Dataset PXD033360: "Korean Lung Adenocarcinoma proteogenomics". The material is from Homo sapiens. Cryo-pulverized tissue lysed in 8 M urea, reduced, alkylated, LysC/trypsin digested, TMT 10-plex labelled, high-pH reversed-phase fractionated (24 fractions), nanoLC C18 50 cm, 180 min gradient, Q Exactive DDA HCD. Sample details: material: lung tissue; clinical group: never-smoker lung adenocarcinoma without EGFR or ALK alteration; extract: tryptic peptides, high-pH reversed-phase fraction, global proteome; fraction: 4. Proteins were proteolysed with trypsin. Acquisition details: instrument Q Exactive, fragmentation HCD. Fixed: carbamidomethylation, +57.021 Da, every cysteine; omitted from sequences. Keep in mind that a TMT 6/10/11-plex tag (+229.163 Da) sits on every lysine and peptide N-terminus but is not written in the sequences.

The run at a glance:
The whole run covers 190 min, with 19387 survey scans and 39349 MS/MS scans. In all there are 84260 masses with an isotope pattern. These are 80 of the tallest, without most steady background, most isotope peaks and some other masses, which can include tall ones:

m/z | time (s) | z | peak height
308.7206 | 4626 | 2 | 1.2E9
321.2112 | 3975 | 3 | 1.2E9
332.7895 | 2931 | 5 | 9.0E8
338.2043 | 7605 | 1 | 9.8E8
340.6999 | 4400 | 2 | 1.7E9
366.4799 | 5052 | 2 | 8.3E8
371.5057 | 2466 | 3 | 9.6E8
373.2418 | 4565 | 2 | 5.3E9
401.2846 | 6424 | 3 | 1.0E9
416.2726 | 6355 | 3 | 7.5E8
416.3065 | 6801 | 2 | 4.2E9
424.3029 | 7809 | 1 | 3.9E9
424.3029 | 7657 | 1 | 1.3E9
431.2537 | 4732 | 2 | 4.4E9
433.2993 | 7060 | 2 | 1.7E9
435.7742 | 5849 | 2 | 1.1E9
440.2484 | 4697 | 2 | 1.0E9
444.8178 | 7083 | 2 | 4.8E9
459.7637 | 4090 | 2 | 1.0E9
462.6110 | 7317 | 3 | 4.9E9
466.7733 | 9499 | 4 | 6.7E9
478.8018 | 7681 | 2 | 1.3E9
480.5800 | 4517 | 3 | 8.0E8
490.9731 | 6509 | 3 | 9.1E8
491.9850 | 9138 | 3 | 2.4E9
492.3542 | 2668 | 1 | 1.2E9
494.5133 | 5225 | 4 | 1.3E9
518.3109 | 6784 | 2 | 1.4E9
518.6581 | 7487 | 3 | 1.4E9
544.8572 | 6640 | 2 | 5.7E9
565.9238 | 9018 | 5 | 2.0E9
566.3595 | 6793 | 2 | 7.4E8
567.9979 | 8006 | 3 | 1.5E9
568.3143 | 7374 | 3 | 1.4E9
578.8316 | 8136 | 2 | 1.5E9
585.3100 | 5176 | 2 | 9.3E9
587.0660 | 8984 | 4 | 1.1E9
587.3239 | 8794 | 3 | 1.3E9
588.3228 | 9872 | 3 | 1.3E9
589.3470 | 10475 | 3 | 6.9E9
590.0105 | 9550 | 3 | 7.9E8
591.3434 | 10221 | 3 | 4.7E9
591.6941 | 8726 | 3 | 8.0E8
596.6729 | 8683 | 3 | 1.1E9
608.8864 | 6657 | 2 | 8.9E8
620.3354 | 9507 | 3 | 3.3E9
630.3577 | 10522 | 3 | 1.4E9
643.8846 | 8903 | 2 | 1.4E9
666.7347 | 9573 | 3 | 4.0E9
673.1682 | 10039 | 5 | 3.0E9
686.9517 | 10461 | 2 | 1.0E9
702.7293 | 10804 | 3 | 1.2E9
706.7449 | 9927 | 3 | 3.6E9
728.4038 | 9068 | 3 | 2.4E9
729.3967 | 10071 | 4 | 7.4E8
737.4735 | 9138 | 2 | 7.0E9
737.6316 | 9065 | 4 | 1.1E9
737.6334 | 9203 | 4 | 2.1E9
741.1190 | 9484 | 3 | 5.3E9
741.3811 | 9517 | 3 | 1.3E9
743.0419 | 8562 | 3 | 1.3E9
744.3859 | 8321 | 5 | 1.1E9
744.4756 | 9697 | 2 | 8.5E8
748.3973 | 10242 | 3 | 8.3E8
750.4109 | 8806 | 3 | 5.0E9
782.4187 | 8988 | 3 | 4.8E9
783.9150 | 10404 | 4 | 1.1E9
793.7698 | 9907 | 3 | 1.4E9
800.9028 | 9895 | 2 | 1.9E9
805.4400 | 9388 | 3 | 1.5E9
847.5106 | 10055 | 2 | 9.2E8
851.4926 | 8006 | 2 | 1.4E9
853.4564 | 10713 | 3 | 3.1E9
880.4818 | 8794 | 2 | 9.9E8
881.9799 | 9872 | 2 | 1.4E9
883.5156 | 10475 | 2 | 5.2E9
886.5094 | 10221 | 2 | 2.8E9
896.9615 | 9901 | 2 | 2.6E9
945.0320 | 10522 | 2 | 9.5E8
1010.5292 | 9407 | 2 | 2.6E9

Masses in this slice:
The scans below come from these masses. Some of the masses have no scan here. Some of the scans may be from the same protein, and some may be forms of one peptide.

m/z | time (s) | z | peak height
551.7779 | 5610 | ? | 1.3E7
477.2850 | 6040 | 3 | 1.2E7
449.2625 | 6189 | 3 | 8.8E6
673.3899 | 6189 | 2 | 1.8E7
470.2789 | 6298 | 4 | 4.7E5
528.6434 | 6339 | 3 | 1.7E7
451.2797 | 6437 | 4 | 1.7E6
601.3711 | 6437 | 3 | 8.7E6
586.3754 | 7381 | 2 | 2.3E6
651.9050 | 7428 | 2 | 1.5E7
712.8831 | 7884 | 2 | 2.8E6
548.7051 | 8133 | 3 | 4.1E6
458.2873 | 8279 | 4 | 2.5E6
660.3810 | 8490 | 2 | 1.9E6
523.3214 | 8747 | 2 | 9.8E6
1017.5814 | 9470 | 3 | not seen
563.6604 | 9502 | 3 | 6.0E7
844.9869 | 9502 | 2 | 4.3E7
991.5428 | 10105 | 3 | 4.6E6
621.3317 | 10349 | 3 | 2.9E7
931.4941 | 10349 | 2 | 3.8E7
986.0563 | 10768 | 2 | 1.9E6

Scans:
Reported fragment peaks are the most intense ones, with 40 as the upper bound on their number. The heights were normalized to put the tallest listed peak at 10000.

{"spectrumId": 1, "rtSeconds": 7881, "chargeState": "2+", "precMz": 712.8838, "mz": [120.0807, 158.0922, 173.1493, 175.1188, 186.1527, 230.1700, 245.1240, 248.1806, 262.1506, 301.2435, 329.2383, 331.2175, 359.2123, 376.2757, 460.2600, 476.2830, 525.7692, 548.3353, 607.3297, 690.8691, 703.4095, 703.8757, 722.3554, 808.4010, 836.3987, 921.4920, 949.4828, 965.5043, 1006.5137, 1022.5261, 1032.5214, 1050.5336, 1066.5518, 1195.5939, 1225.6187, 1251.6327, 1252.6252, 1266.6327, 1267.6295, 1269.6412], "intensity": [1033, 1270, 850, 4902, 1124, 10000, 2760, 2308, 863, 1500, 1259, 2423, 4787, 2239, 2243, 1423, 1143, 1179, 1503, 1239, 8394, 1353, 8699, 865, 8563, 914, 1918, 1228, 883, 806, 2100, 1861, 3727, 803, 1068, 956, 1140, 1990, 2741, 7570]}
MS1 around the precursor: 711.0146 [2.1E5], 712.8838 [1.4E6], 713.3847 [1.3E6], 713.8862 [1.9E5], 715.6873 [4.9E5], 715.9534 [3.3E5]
Ions assigned:
175.1188	y1 +R
262.1506	y2 +S
476.2830	y4 +TI
703.4095	y6 +NI
965.5043	y8 +FD
1066.5518	y9 +T
359.2123	b1 +E
460.2600	b2 +T
607.3297	b3 +F
722.3554	b4 +D
836.3987	b5 +N
949.4828	b6 +I
1050.5336	b7 +T
158.0922	y1-NH3
245.1240	y2-NH3
1032.5214	b7-H2O
331.2175	a1
808.4010	a5
921.4920	a6
703.8757	prec-H2O 2+
120.0807	Imm-F
230.1700	intact tag
Best candidate: ETFDNITISR 0.99

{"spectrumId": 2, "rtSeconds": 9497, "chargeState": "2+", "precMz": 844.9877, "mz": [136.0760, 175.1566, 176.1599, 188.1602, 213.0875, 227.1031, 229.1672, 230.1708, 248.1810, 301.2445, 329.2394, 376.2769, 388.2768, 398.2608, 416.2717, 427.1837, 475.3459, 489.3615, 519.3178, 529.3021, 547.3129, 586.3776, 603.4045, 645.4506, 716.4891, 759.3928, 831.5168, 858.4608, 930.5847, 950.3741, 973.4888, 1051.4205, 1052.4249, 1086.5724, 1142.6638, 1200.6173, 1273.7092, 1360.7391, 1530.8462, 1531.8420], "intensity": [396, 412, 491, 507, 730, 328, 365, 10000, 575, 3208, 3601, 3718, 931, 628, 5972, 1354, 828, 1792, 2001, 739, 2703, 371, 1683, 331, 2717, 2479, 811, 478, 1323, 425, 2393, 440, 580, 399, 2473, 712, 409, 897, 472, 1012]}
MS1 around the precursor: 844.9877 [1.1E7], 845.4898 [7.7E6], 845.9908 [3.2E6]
Ions assigned:
376.2769	y1 +K
489.3615	y2 +L
603.4045	y3 +N
716.4891	y4 +L
831.5168	y5 +D
930.5847	y6 +V
1142.6638	y8 +PD
1273.7092	y9 +M
1360.7391	y10 +S
329.2394	b1 +V
416.2717	b2 +S
547.3129	b3 +M
759.3928	b5 +PD
858.4608	b6 +V
973.4888	b7 +D
1086.5724	b8 +L
1200.6173	b9 +N
586.3776	y3-NH3
398.2608	b2-H2O
529.3021	b3-H2O
301.2445	a1
388.2768	a2
519.3178	a3
213.0875	PD internal
427.1837	PDVD internal
230.1708	intact tag
Best candidate: VSMPDVDLNLK 0.99

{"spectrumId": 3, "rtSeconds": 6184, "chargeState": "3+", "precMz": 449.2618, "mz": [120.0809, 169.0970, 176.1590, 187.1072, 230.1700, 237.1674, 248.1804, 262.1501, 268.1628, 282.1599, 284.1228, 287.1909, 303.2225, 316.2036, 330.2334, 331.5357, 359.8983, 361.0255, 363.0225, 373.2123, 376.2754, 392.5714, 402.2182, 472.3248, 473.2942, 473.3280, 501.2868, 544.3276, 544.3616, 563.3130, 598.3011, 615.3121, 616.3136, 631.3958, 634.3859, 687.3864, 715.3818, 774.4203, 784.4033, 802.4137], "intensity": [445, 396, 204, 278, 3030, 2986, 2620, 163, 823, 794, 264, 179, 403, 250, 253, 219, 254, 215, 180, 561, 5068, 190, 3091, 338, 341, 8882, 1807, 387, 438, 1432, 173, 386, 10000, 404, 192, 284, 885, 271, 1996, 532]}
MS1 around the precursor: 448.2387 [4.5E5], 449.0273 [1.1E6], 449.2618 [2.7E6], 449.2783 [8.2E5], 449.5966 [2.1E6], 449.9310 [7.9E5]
Ions assigned:
376.2754	y1 +K
473.3280	y2 +P
237.1674	y2 2+
544.3616	y3 +A
631.3958	y4 +S
316.2036	y4 2+
287.1909	b1 +G
402.2182	b2 +D
501.2868	b3 +V
616.3136	b4 +D
715.3818	b5 +V
802.4137	b6 +S
598.3011	b4-H2O
784.4033	b6-H2O
473.2942	a3
687.3864	a5
774.4203	a6
169.0970	AP internal
187.1072	VS internal
230.1700	intact tag
Best candidate: GDVDVSAPK 0.99

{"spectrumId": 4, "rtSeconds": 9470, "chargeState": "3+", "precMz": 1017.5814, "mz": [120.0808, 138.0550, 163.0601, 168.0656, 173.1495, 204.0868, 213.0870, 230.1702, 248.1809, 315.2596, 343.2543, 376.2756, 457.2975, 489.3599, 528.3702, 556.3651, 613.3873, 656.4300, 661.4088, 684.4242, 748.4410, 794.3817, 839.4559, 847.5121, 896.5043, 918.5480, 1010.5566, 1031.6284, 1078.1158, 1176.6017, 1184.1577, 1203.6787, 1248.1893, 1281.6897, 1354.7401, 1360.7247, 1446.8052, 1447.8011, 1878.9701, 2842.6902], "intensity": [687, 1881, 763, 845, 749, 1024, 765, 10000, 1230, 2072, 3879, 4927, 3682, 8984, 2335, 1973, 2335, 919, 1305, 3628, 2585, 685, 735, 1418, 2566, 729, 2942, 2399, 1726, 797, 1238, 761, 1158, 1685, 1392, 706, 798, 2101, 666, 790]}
Ions assigned:
376.2756	y1 +K
489.3599	y2 +I
661.4088	y4 +GD
748.4410	y5 +S
847.5121	y6 +V
918.5480	y7 +A
1031.6284	y8 +L
1203.6787	y10 +GD
1078.1158	y19 2+
1184.1577	y21 2+ +PD
1248.1893	y23 2+ +GA
1354.7401	y25 2+ +NV
343.2543	b1 +L
457.2975	b2 +N
556.3651	b3 +V
613.3873	b4 +G
684.4242	b5 +A
896.5043	b7 +PD
1010.5566	b18 2+
1281.6897	b24 2+
315.2596	a1
528.3702	a3
656.4300	a5
213.0870	PD internal
230.1702	intact tag
Best candidate: LNVGAPDVTLRGPSLQGDLAVSGDIK 0.99

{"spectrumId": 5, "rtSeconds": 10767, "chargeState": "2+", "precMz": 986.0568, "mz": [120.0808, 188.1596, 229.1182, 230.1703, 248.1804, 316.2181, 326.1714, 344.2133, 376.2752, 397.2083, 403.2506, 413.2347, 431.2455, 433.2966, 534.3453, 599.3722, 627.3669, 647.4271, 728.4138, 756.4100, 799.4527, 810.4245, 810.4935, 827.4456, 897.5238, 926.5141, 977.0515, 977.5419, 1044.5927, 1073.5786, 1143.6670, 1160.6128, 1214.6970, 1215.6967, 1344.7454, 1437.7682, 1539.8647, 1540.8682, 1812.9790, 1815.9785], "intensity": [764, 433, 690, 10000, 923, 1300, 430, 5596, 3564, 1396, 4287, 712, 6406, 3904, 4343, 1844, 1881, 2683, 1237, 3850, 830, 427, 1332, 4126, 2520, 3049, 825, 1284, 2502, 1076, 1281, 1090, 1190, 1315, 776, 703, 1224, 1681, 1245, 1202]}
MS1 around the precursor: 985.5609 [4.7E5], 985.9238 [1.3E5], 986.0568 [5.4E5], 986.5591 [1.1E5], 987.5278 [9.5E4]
Ions assigned:
376.2752	y1 +K
433.2966	y2 +G
534.3453	y3 +T
647.4271	y4 +L
810.4935	y5 +Y
897.5238	y6 +S
1044.5927	y7 +F
1143.6670	y8 +V
1214.6970	y9 +A
1539.8647	y12 +PVE
344.2133	b1 +N
431.2455	b2 +S
627.3669	b4 +PV
756.4100	b5 +E
827.4456	b6 +A
926.5141	b7 +V
1073.5786	b8 +F
1160.6128	b9 +S
413.2347	b2-H2O
810.4245	b6-NH3
316.2181	a1
403.2506	a2
599.3722	a4
728.4138	a5
799.4527	a6
229.1182	VE internal
326.1714	PVE internal
397.2083	PVEA internal
120.0808	Imm-F
230.1703	intact tag
1215.6967	y9 M+1
1540.8682	y12 M+1
Best candidate: NSPVEAVFSYLTGK isolated at M+1 0.99

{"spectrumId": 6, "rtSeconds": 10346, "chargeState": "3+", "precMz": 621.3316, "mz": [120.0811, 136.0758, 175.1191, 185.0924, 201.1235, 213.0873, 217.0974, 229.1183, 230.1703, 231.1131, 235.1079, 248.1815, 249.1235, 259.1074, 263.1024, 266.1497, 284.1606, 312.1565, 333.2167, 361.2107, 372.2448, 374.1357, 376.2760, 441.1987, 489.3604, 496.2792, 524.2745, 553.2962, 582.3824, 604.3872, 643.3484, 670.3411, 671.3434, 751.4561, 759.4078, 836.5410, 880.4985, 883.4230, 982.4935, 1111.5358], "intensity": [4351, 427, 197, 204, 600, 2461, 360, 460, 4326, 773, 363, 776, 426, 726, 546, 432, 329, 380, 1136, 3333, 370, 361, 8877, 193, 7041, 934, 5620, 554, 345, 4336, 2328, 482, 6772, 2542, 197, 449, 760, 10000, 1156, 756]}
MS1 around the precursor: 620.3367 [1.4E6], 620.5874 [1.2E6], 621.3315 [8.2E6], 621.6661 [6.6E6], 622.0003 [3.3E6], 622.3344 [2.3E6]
Ions assigned:
376.2760	y1 +K
489.3604	y2 +I
604.3872	y3 +D
751.4561	y4 +F
880.4985	y5 +E
361.2107	b1 +M
524.2745	b2 +Y
671.3434	b3 +F
883.4230	b5 +PD
982.4935	b6 +V
1111.5358	b7 +E
333.2167	a1
496.2792	a2
643.3484	a3
185.0924	PD-CO internal
201.1235	VE-CO internal
213.0873	PD internal
229.1183	VE internal
235.1079	FD-CO internal
263.1024	FD internal
312.1565	PDV internal
441.1987	PDVE internal
120.0811	Imm-F
136.0758	Imm-Y
230.1703	intact tag
Best candidate: MYFPDVEFDIK 0.99

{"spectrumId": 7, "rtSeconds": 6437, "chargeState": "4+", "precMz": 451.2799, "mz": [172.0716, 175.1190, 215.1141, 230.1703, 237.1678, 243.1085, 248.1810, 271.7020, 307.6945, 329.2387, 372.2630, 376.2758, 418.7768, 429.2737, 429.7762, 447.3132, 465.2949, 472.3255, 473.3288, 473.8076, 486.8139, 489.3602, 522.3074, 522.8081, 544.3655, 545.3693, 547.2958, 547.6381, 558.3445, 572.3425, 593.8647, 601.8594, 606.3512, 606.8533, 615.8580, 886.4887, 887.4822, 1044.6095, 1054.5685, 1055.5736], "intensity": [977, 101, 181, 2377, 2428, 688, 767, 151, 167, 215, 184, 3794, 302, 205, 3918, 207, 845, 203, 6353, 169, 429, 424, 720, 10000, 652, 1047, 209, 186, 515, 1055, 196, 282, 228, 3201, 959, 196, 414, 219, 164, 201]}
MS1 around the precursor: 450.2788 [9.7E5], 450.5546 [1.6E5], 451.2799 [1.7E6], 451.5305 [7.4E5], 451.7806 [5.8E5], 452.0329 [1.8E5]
Ions assigned:
376.2758	y1 +K
473.3288	y2 +P
237.1678	y2 2+
329.2387	b1 +V
372.2630	b3 2+ +KG
429.7762	b4 2+ +D
465.2949	b5 2+ +A
1044.6095	b6 +D
522.8081	b6 2+
572.3425	b7 2+ +V
615.8580	b8 2+ +S
606.8533	b8-H2O 2+
230.1703	intact tag
Best candidate: VKGDADVSVPK 0.99

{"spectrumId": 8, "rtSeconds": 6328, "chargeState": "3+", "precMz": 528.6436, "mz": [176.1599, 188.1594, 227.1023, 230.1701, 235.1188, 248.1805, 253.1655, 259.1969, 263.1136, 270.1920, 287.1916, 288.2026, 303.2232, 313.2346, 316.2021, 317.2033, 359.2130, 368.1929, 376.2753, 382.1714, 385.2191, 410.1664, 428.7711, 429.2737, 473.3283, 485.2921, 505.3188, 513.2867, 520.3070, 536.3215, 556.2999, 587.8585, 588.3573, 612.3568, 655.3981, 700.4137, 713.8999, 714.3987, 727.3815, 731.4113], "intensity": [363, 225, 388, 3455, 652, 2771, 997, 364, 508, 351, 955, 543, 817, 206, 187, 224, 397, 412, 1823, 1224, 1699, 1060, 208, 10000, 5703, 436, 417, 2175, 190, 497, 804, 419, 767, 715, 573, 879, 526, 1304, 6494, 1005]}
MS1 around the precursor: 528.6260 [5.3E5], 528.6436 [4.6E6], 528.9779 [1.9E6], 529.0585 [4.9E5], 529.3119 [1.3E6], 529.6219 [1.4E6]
Ions assigned:
376.2753	y1 +K
473.3283	y2 +P
588.3573	y3 +D
429.2737	y5 2+ +IR
536.3215	y7 2+ +VD
287.1916	b1 +G
513.2867	b3 +PE
612.3568	b4 +V
727.3815	b5 +D
556.2999	b8 2+ +IRD
259.1969	a1
485.2921	a3
227.1023	PE internal
270.1920	IR internal
385.2191	DIR internal
230.1701	intact tag
Best candidate: GPEVDIRDPK 0.99

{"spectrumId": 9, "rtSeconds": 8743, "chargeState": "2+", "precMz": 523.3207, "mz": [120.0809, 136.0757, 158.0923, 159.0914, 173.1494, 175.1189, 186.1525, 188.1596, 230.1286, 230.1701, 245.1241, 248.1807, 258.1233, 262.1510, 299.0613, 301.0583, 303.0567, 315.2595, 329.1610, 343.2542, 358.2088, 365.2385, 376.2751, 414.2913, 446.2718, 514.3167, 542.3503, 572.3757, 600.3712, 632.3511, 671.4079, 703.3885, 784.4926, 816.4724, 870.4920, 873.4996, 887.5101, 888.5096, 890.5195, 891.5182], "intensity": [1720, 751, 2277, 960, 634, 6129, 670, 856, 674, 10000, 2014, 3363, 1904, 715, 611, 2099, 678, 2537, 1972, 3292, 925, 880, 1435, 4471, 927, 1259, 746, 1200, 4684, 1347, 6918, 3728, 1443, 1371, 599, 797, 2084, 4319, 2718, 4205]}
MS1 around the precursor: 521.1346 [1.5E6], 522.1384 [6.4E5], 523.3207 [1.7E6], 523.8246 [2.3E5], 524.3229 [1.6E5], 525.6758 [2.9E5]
Ions assigned:
175.1189	y1 +R
262.1510	y2 +S
446.2718	y4 +AL
632.3511	y5 +W
703.3885	y6 +A
343.2542	b1 +I
414.2913	b2 +A
600.3712	b3 +W
671.4079	b4 +A
784.4926	b5 +L
158.0923	y1-NH3
245.1241	y2-NH3
358.2088	y3-NH3
315.2595	a1
572.3757	a3
514.3167	prec-H2O 2+
230.1286	AW-CO internal
258.1233	AW internal
329.1610	AWA internal
159.0914	Imm-W
230.1701	intact tag
Best candidate: IAWALSR 0.99

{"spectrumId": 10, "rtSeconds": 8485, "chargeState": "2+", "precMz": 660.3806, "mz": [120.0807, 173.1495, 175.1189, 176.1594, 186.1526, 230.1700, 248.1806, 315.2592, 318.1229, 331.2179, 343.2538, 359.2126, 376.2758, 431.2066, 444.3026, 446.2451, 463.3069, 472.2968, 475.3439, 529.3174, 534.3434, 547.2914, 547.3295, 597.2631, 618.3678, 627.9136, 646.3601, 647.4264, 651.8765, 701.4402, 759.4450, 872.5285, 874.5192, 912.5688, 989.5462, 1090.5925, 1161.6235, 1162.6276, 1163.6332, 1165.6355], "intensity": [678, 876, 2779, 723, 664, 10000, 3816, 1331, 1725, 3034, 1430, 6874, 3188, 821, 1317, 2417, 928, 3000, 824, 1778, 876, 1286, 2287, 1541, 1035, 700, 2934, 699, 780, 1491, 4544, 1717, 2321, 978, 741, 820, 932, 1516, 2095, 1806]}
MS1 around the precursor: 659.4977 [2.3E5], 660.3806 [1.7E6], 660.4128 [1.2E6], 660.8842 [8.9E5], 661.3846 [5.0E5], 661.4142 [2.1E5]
Ions assigned:
175.1189	y1 +R
874.5192	y7
989.5462	y8 +D
331.2179	b1 +T
446.2451	b2 +D
547.2914	b3 +T
646.3601	b4 +V
759.4450	b5 +L
872.5285	b6 +I
318.1229	y2-NH3
431.2066	y3-NH3
618.3678	a4
230.1700	intact tag
Best candidate: TDTVLILCR 0.99

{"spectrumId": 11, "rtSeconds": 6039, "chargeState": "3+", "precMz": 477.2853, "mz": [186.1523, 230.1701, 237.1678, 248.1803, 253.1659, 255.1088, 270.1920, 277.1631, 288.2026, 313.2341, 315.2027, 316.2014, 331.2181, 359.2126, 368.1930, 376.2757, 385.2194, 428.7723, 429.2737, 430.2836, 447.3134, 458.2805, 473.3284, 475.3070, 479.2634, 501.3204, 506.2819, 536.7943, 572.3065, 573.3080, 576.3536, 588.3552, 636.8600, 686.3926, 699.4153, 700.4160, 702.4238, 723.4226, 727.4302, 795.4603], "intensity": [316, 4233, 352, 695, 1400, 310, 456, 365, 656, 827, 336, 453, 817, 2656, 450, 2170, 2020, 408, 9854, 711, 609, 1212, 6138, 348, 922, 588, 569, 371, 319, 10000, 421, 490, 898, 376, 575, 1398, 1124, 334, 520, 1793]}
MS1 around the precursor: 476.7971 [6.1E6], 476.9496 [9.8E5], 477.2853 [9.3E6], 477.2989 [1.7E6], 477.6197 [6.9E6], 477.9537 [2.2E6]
Compared with scan 8, the neutral mass is about 154.07 Da lighter. Recurring here: that scan's y1, y2, y3 and y5 2+. Moved by the same mass, divided by the ion's charge: scan 8's b3 to 359.2126 (b1 here), b4 to 458.2805 (b2 here), b5 to 573.3080 (b3 here), b8 2+ to 479.2634 (b6 2+ here).
Ions assigned:
376.2757	y1 +K
473.3284	y2 +P
237.1678	y2 2+
588.3552	y3 +D
429.2737	y5 2+ +IR
359.2126	b1 +E
458.2805	b2 +V
573.3080	b3 +D
686.3926	b4 +I
479.2634	b6 2+ +RD
727.4302	y4-NH3
331.2181	a1
430.2836	a2
270.1920	IR internal
385.2194	DIR internal
230.1701	intact tag
Best candidate: EVDIRDPK 0.99

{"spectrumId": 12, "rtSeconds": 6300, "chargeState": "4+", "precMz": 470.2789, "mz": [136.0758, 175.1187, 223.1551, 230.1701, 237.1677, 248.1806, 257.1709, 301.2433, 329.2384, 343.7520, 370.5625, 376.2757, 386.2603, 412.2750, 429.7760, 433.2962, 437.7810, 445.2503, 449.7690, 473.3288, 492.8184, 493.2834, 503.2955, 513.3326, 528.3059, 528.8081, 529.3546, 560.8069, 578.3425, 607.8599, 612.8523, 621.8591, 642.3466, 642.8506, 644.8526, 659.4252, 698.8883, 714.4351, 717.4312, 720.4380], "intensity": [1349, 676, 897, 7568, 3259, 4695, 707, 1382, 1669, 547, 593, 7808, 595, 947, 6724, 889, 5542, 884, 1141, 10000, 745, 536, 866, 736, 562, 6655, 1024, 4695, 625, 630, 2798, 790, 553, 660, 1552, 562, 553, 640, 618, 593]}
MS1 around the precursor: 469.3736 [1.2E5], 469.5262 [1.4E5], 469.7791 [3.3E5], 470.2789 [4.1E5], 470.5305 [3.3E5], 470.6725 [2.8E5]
Ions assigned:
376.2757	y1 +K
473.3288	y2 +P
237.1677	y2 2+
659.4252	y4 +SV
329.2384	b1 +V
343.7520	b2 2+ +K
429.7760	b4 2+ +GD
503.2955	b5 2+ +M(+15.99)
560.8069	b6 2+ +D
644.8526	b8-H2O 2+
301.2433	a1
230.1701	intact tag
Best candidate: VKGDM(+15.99)DVSVPK 0.99

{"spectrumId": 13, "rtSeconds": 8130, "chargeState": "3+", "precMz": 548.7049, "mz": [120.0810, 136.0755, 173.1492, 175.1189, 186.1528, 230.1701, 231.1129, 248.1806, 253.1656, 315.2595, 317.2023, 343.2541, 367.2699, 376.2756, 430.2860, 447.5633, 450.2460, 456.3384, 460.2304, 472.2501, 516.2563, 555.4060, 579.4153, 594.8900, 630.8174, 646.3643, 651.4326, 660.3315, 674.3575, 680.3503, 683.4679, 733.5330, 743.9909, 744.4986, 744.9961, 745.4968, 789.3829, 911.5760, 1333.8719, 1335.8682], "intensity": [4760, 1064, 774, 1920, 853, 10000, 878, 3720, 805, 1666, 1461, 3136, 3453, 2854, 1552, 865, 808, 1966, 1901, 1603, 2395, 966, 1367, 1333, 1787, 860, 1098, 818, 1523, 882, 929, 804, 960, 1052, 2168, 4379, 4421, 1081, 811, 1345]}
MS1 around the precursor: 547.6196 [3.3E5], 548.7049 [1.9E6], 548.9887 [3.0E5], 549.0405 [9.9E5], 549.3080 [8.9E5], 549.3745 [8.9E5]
Ions assigned:
376.2756	y1 +K
733.5330	y2 +K
367.2699	y2 2+
594.8900	y6 2+
651.4326	y7 2+ +I
343.2541	b1 +L
456.3384	b2 +I
555.4060	b3 +V
683.4679	b4 +Q
911.5760	b6 +LD
315.2595	a1
230.1701	intact tag
Best candidate: LIVQLDKK 0.99

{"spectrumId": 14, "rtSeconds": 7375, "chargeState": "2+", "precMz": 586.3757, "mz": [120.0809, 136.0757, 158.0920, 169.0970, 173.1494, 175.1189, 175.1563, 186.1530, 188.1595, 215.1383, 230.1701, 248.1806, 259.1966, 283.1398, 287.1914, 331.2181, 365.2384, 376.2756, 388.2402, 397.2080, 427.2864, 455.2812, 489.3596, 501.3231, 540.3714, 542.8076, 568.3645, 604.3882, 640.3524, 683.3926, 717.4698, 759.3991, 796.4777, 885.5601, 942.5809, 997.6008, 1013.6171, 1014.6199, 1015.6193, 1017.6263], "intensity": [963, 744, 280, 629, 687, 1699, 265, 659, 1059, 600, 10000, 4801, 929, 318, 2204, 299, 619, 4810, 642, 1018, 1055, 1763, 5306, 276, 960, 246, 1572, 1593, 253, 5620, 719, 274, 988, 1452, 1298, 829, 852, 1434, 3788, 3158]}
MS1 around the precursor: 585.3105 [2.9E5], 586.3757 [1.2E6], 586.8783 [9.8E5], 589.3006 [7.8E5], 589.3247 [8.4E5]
Ions assigned:
376.2756	y1 +K
489.3596	y2 +I
604.3882	y3 +D
717.4698	y4 +L
885.5601	y6 +PA
287.1914	b1 +G
455.2812	b3 +PA
568.3645	b4 +L
683.3926	b5 +D
796.4777	b6 +I
259.1966	a1
427.2864	a3
540.3714	a4
169.0970	PA internal
397.2080	PALD internal
230.1701	intact tag
Best candidate: GPALDIK 0.99

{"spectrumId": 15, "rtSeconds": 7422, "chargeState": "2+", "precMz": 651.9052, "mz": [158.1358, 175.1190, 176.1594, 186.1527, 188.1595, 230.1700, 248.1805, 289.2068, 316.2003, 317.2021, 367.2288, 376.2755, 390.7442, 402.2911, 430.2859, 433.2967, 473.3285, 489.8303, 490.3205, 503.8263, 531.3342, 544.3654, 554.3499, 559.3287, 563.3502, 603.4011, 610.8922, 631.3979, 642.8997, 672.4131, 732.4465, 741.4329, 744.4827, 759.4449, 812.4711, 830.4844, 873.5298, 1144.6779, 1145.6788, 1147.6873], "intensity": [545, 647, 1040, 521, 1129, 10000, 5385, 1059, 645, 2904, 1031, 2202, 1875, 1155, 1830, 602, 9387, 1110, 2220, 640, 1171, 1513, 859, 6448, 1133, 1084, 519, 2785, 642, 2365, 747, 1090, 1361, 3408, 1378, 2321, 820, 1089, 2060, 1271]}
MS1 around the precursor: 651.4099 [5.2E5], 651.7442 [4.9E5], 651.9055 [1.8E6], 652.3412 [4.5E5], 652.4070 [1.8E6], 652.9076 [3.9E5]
Ions assigned:
376.2755	y1 +K
473.3285	y2 +P
544.3654	y3 +A
631.3979	y4 +S
316.2003	y4 2+
744.4827	y5 +I
873.5298	y6 +E
317.2021	b1 +S
430.2859	b2 +L
559.3287	b3 +E
672.4131	b4 +I
759.4449	b5 +S
830.4844	b6 +A
741.4329	b5-H2O
812.4711	b6-H2O
289.2068	a1
402.2911	a2
531.3342	a3
642.8997	prec-H2O 2+
230.1700	intact tag
Best candidate: SLEISAPK 0.99

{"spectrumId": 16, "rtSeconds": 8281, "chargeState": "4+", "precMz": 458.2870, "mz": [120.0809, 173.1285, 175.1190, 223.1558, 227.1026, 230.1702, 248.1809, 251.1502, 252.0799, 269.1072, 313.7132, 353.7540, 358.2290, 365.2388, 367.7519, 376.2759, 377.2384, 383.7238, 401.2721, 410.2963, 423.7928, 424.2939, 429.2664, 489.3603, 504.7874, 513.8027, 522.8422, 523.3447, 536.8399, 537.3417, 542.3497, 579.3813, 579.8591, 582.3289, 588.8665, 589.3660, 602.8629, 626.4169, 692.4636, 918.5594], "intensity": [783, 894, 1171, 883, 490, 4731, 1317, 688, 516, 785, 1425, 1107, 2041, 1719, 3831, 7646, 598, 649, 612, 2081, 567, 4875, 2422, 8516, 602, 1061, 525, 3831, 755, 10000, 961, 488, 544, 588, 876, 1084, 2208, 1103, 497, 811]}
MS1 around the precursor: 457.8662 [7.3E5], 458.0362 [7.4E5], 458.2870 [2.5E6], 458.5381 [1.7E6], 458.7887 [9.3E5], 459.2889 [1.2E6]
Ions assigned:
376.2759	y1 +K
489.3603	y2 +L
626.4169	y3 +H
313.7132	y3 2+
377.2384	b1 +F
367.7519	b2 2+ +K
424.2939	b3 2+ +I
537.3417	b5 2+ +PE
602.8629	b6 2+ +M
223.1558	HL-CO internal
227.1026	PE internal
251.1502	HL internal
269.1072	MH internal
120.0809	Imm-F
230.1702	intact tag
Best candidate: FKIPEMHLK 0.99

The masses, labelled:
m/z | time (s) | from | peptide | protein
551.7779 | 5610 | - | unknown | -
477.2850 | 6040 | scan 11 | EVDIRDPK | AHNAK
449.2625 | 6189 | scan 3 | GDVDVSAPK | AHNAK
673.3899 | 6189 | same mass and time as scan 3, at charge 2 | GDVDVSAPK | AHNAK
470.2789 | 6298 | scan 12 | VKGDM(+15.99)DVSVPK | AHNAK
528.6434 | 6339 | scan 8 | GPEVDIRDPK | AHNAK
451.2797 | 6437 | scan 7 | VKGDADVSVPK | AHNAK
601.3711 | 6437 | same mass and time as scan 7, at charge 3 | VKGDADVSVPK | AHNAK
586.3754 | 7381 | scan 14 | GPALDIK | AHNAK
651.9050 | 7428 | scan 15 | SLEISAPK | AHNAK
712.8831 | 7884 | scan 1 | ETFDNITISR | SLC34A2
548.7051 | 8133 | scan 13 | LIVQLDKK | SLC34A2
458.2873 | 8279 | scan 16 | FKIPEMHLK | AHNAK
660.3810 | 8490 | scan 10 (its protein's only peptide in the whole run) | TDTVLILCR | CACYBP (rests on one peptide)
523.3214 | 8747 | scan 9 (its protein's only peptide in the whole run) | IAWALSR | GLO1 (rests on one peptide)
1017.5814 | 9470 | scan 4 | LNVGAPDVTLRGPSLQGDLAVSGDIK | AHNAK
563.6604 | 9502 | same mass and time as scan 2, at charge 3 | VSMPDVDLNLK | AHNAK
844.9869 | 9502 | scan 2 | VSMPDVDLNLK | AHNAK
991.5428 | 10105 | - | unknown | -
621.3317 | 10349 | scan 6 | MYFPDVEFDIK | AHNAK
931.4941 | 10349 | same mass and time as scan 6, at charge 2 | MYFPDVEFDIK | AHNAK
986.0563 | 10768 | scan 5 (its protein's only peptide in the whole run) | NSPVEAVFSYLTGK isolated at M+1 | NUP98 (rests on one peptide)

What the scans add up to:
- Scans 1 and 13: 2 peptides of Sodium-dependent phosphate transport protein 2B (SLC34A2, O95436). These scans cover residues 274-281 and 663-672 of its 690 residues.
- Scans 2, 3, 4, 6, 7, 8, 11, 12, 14, 15 and 16: 11 peptides of Neuroblast differentiation-associated protein AHNAK (AHNAK, Q09666). These scans cover residues 1667-1677, 1781-1791, 1869-1879, 2328-2336, 3250-3256, 3733-3741, 4624-4633, 4908-4915, 5088-5098 and 5356-5381 of its 5890 residues.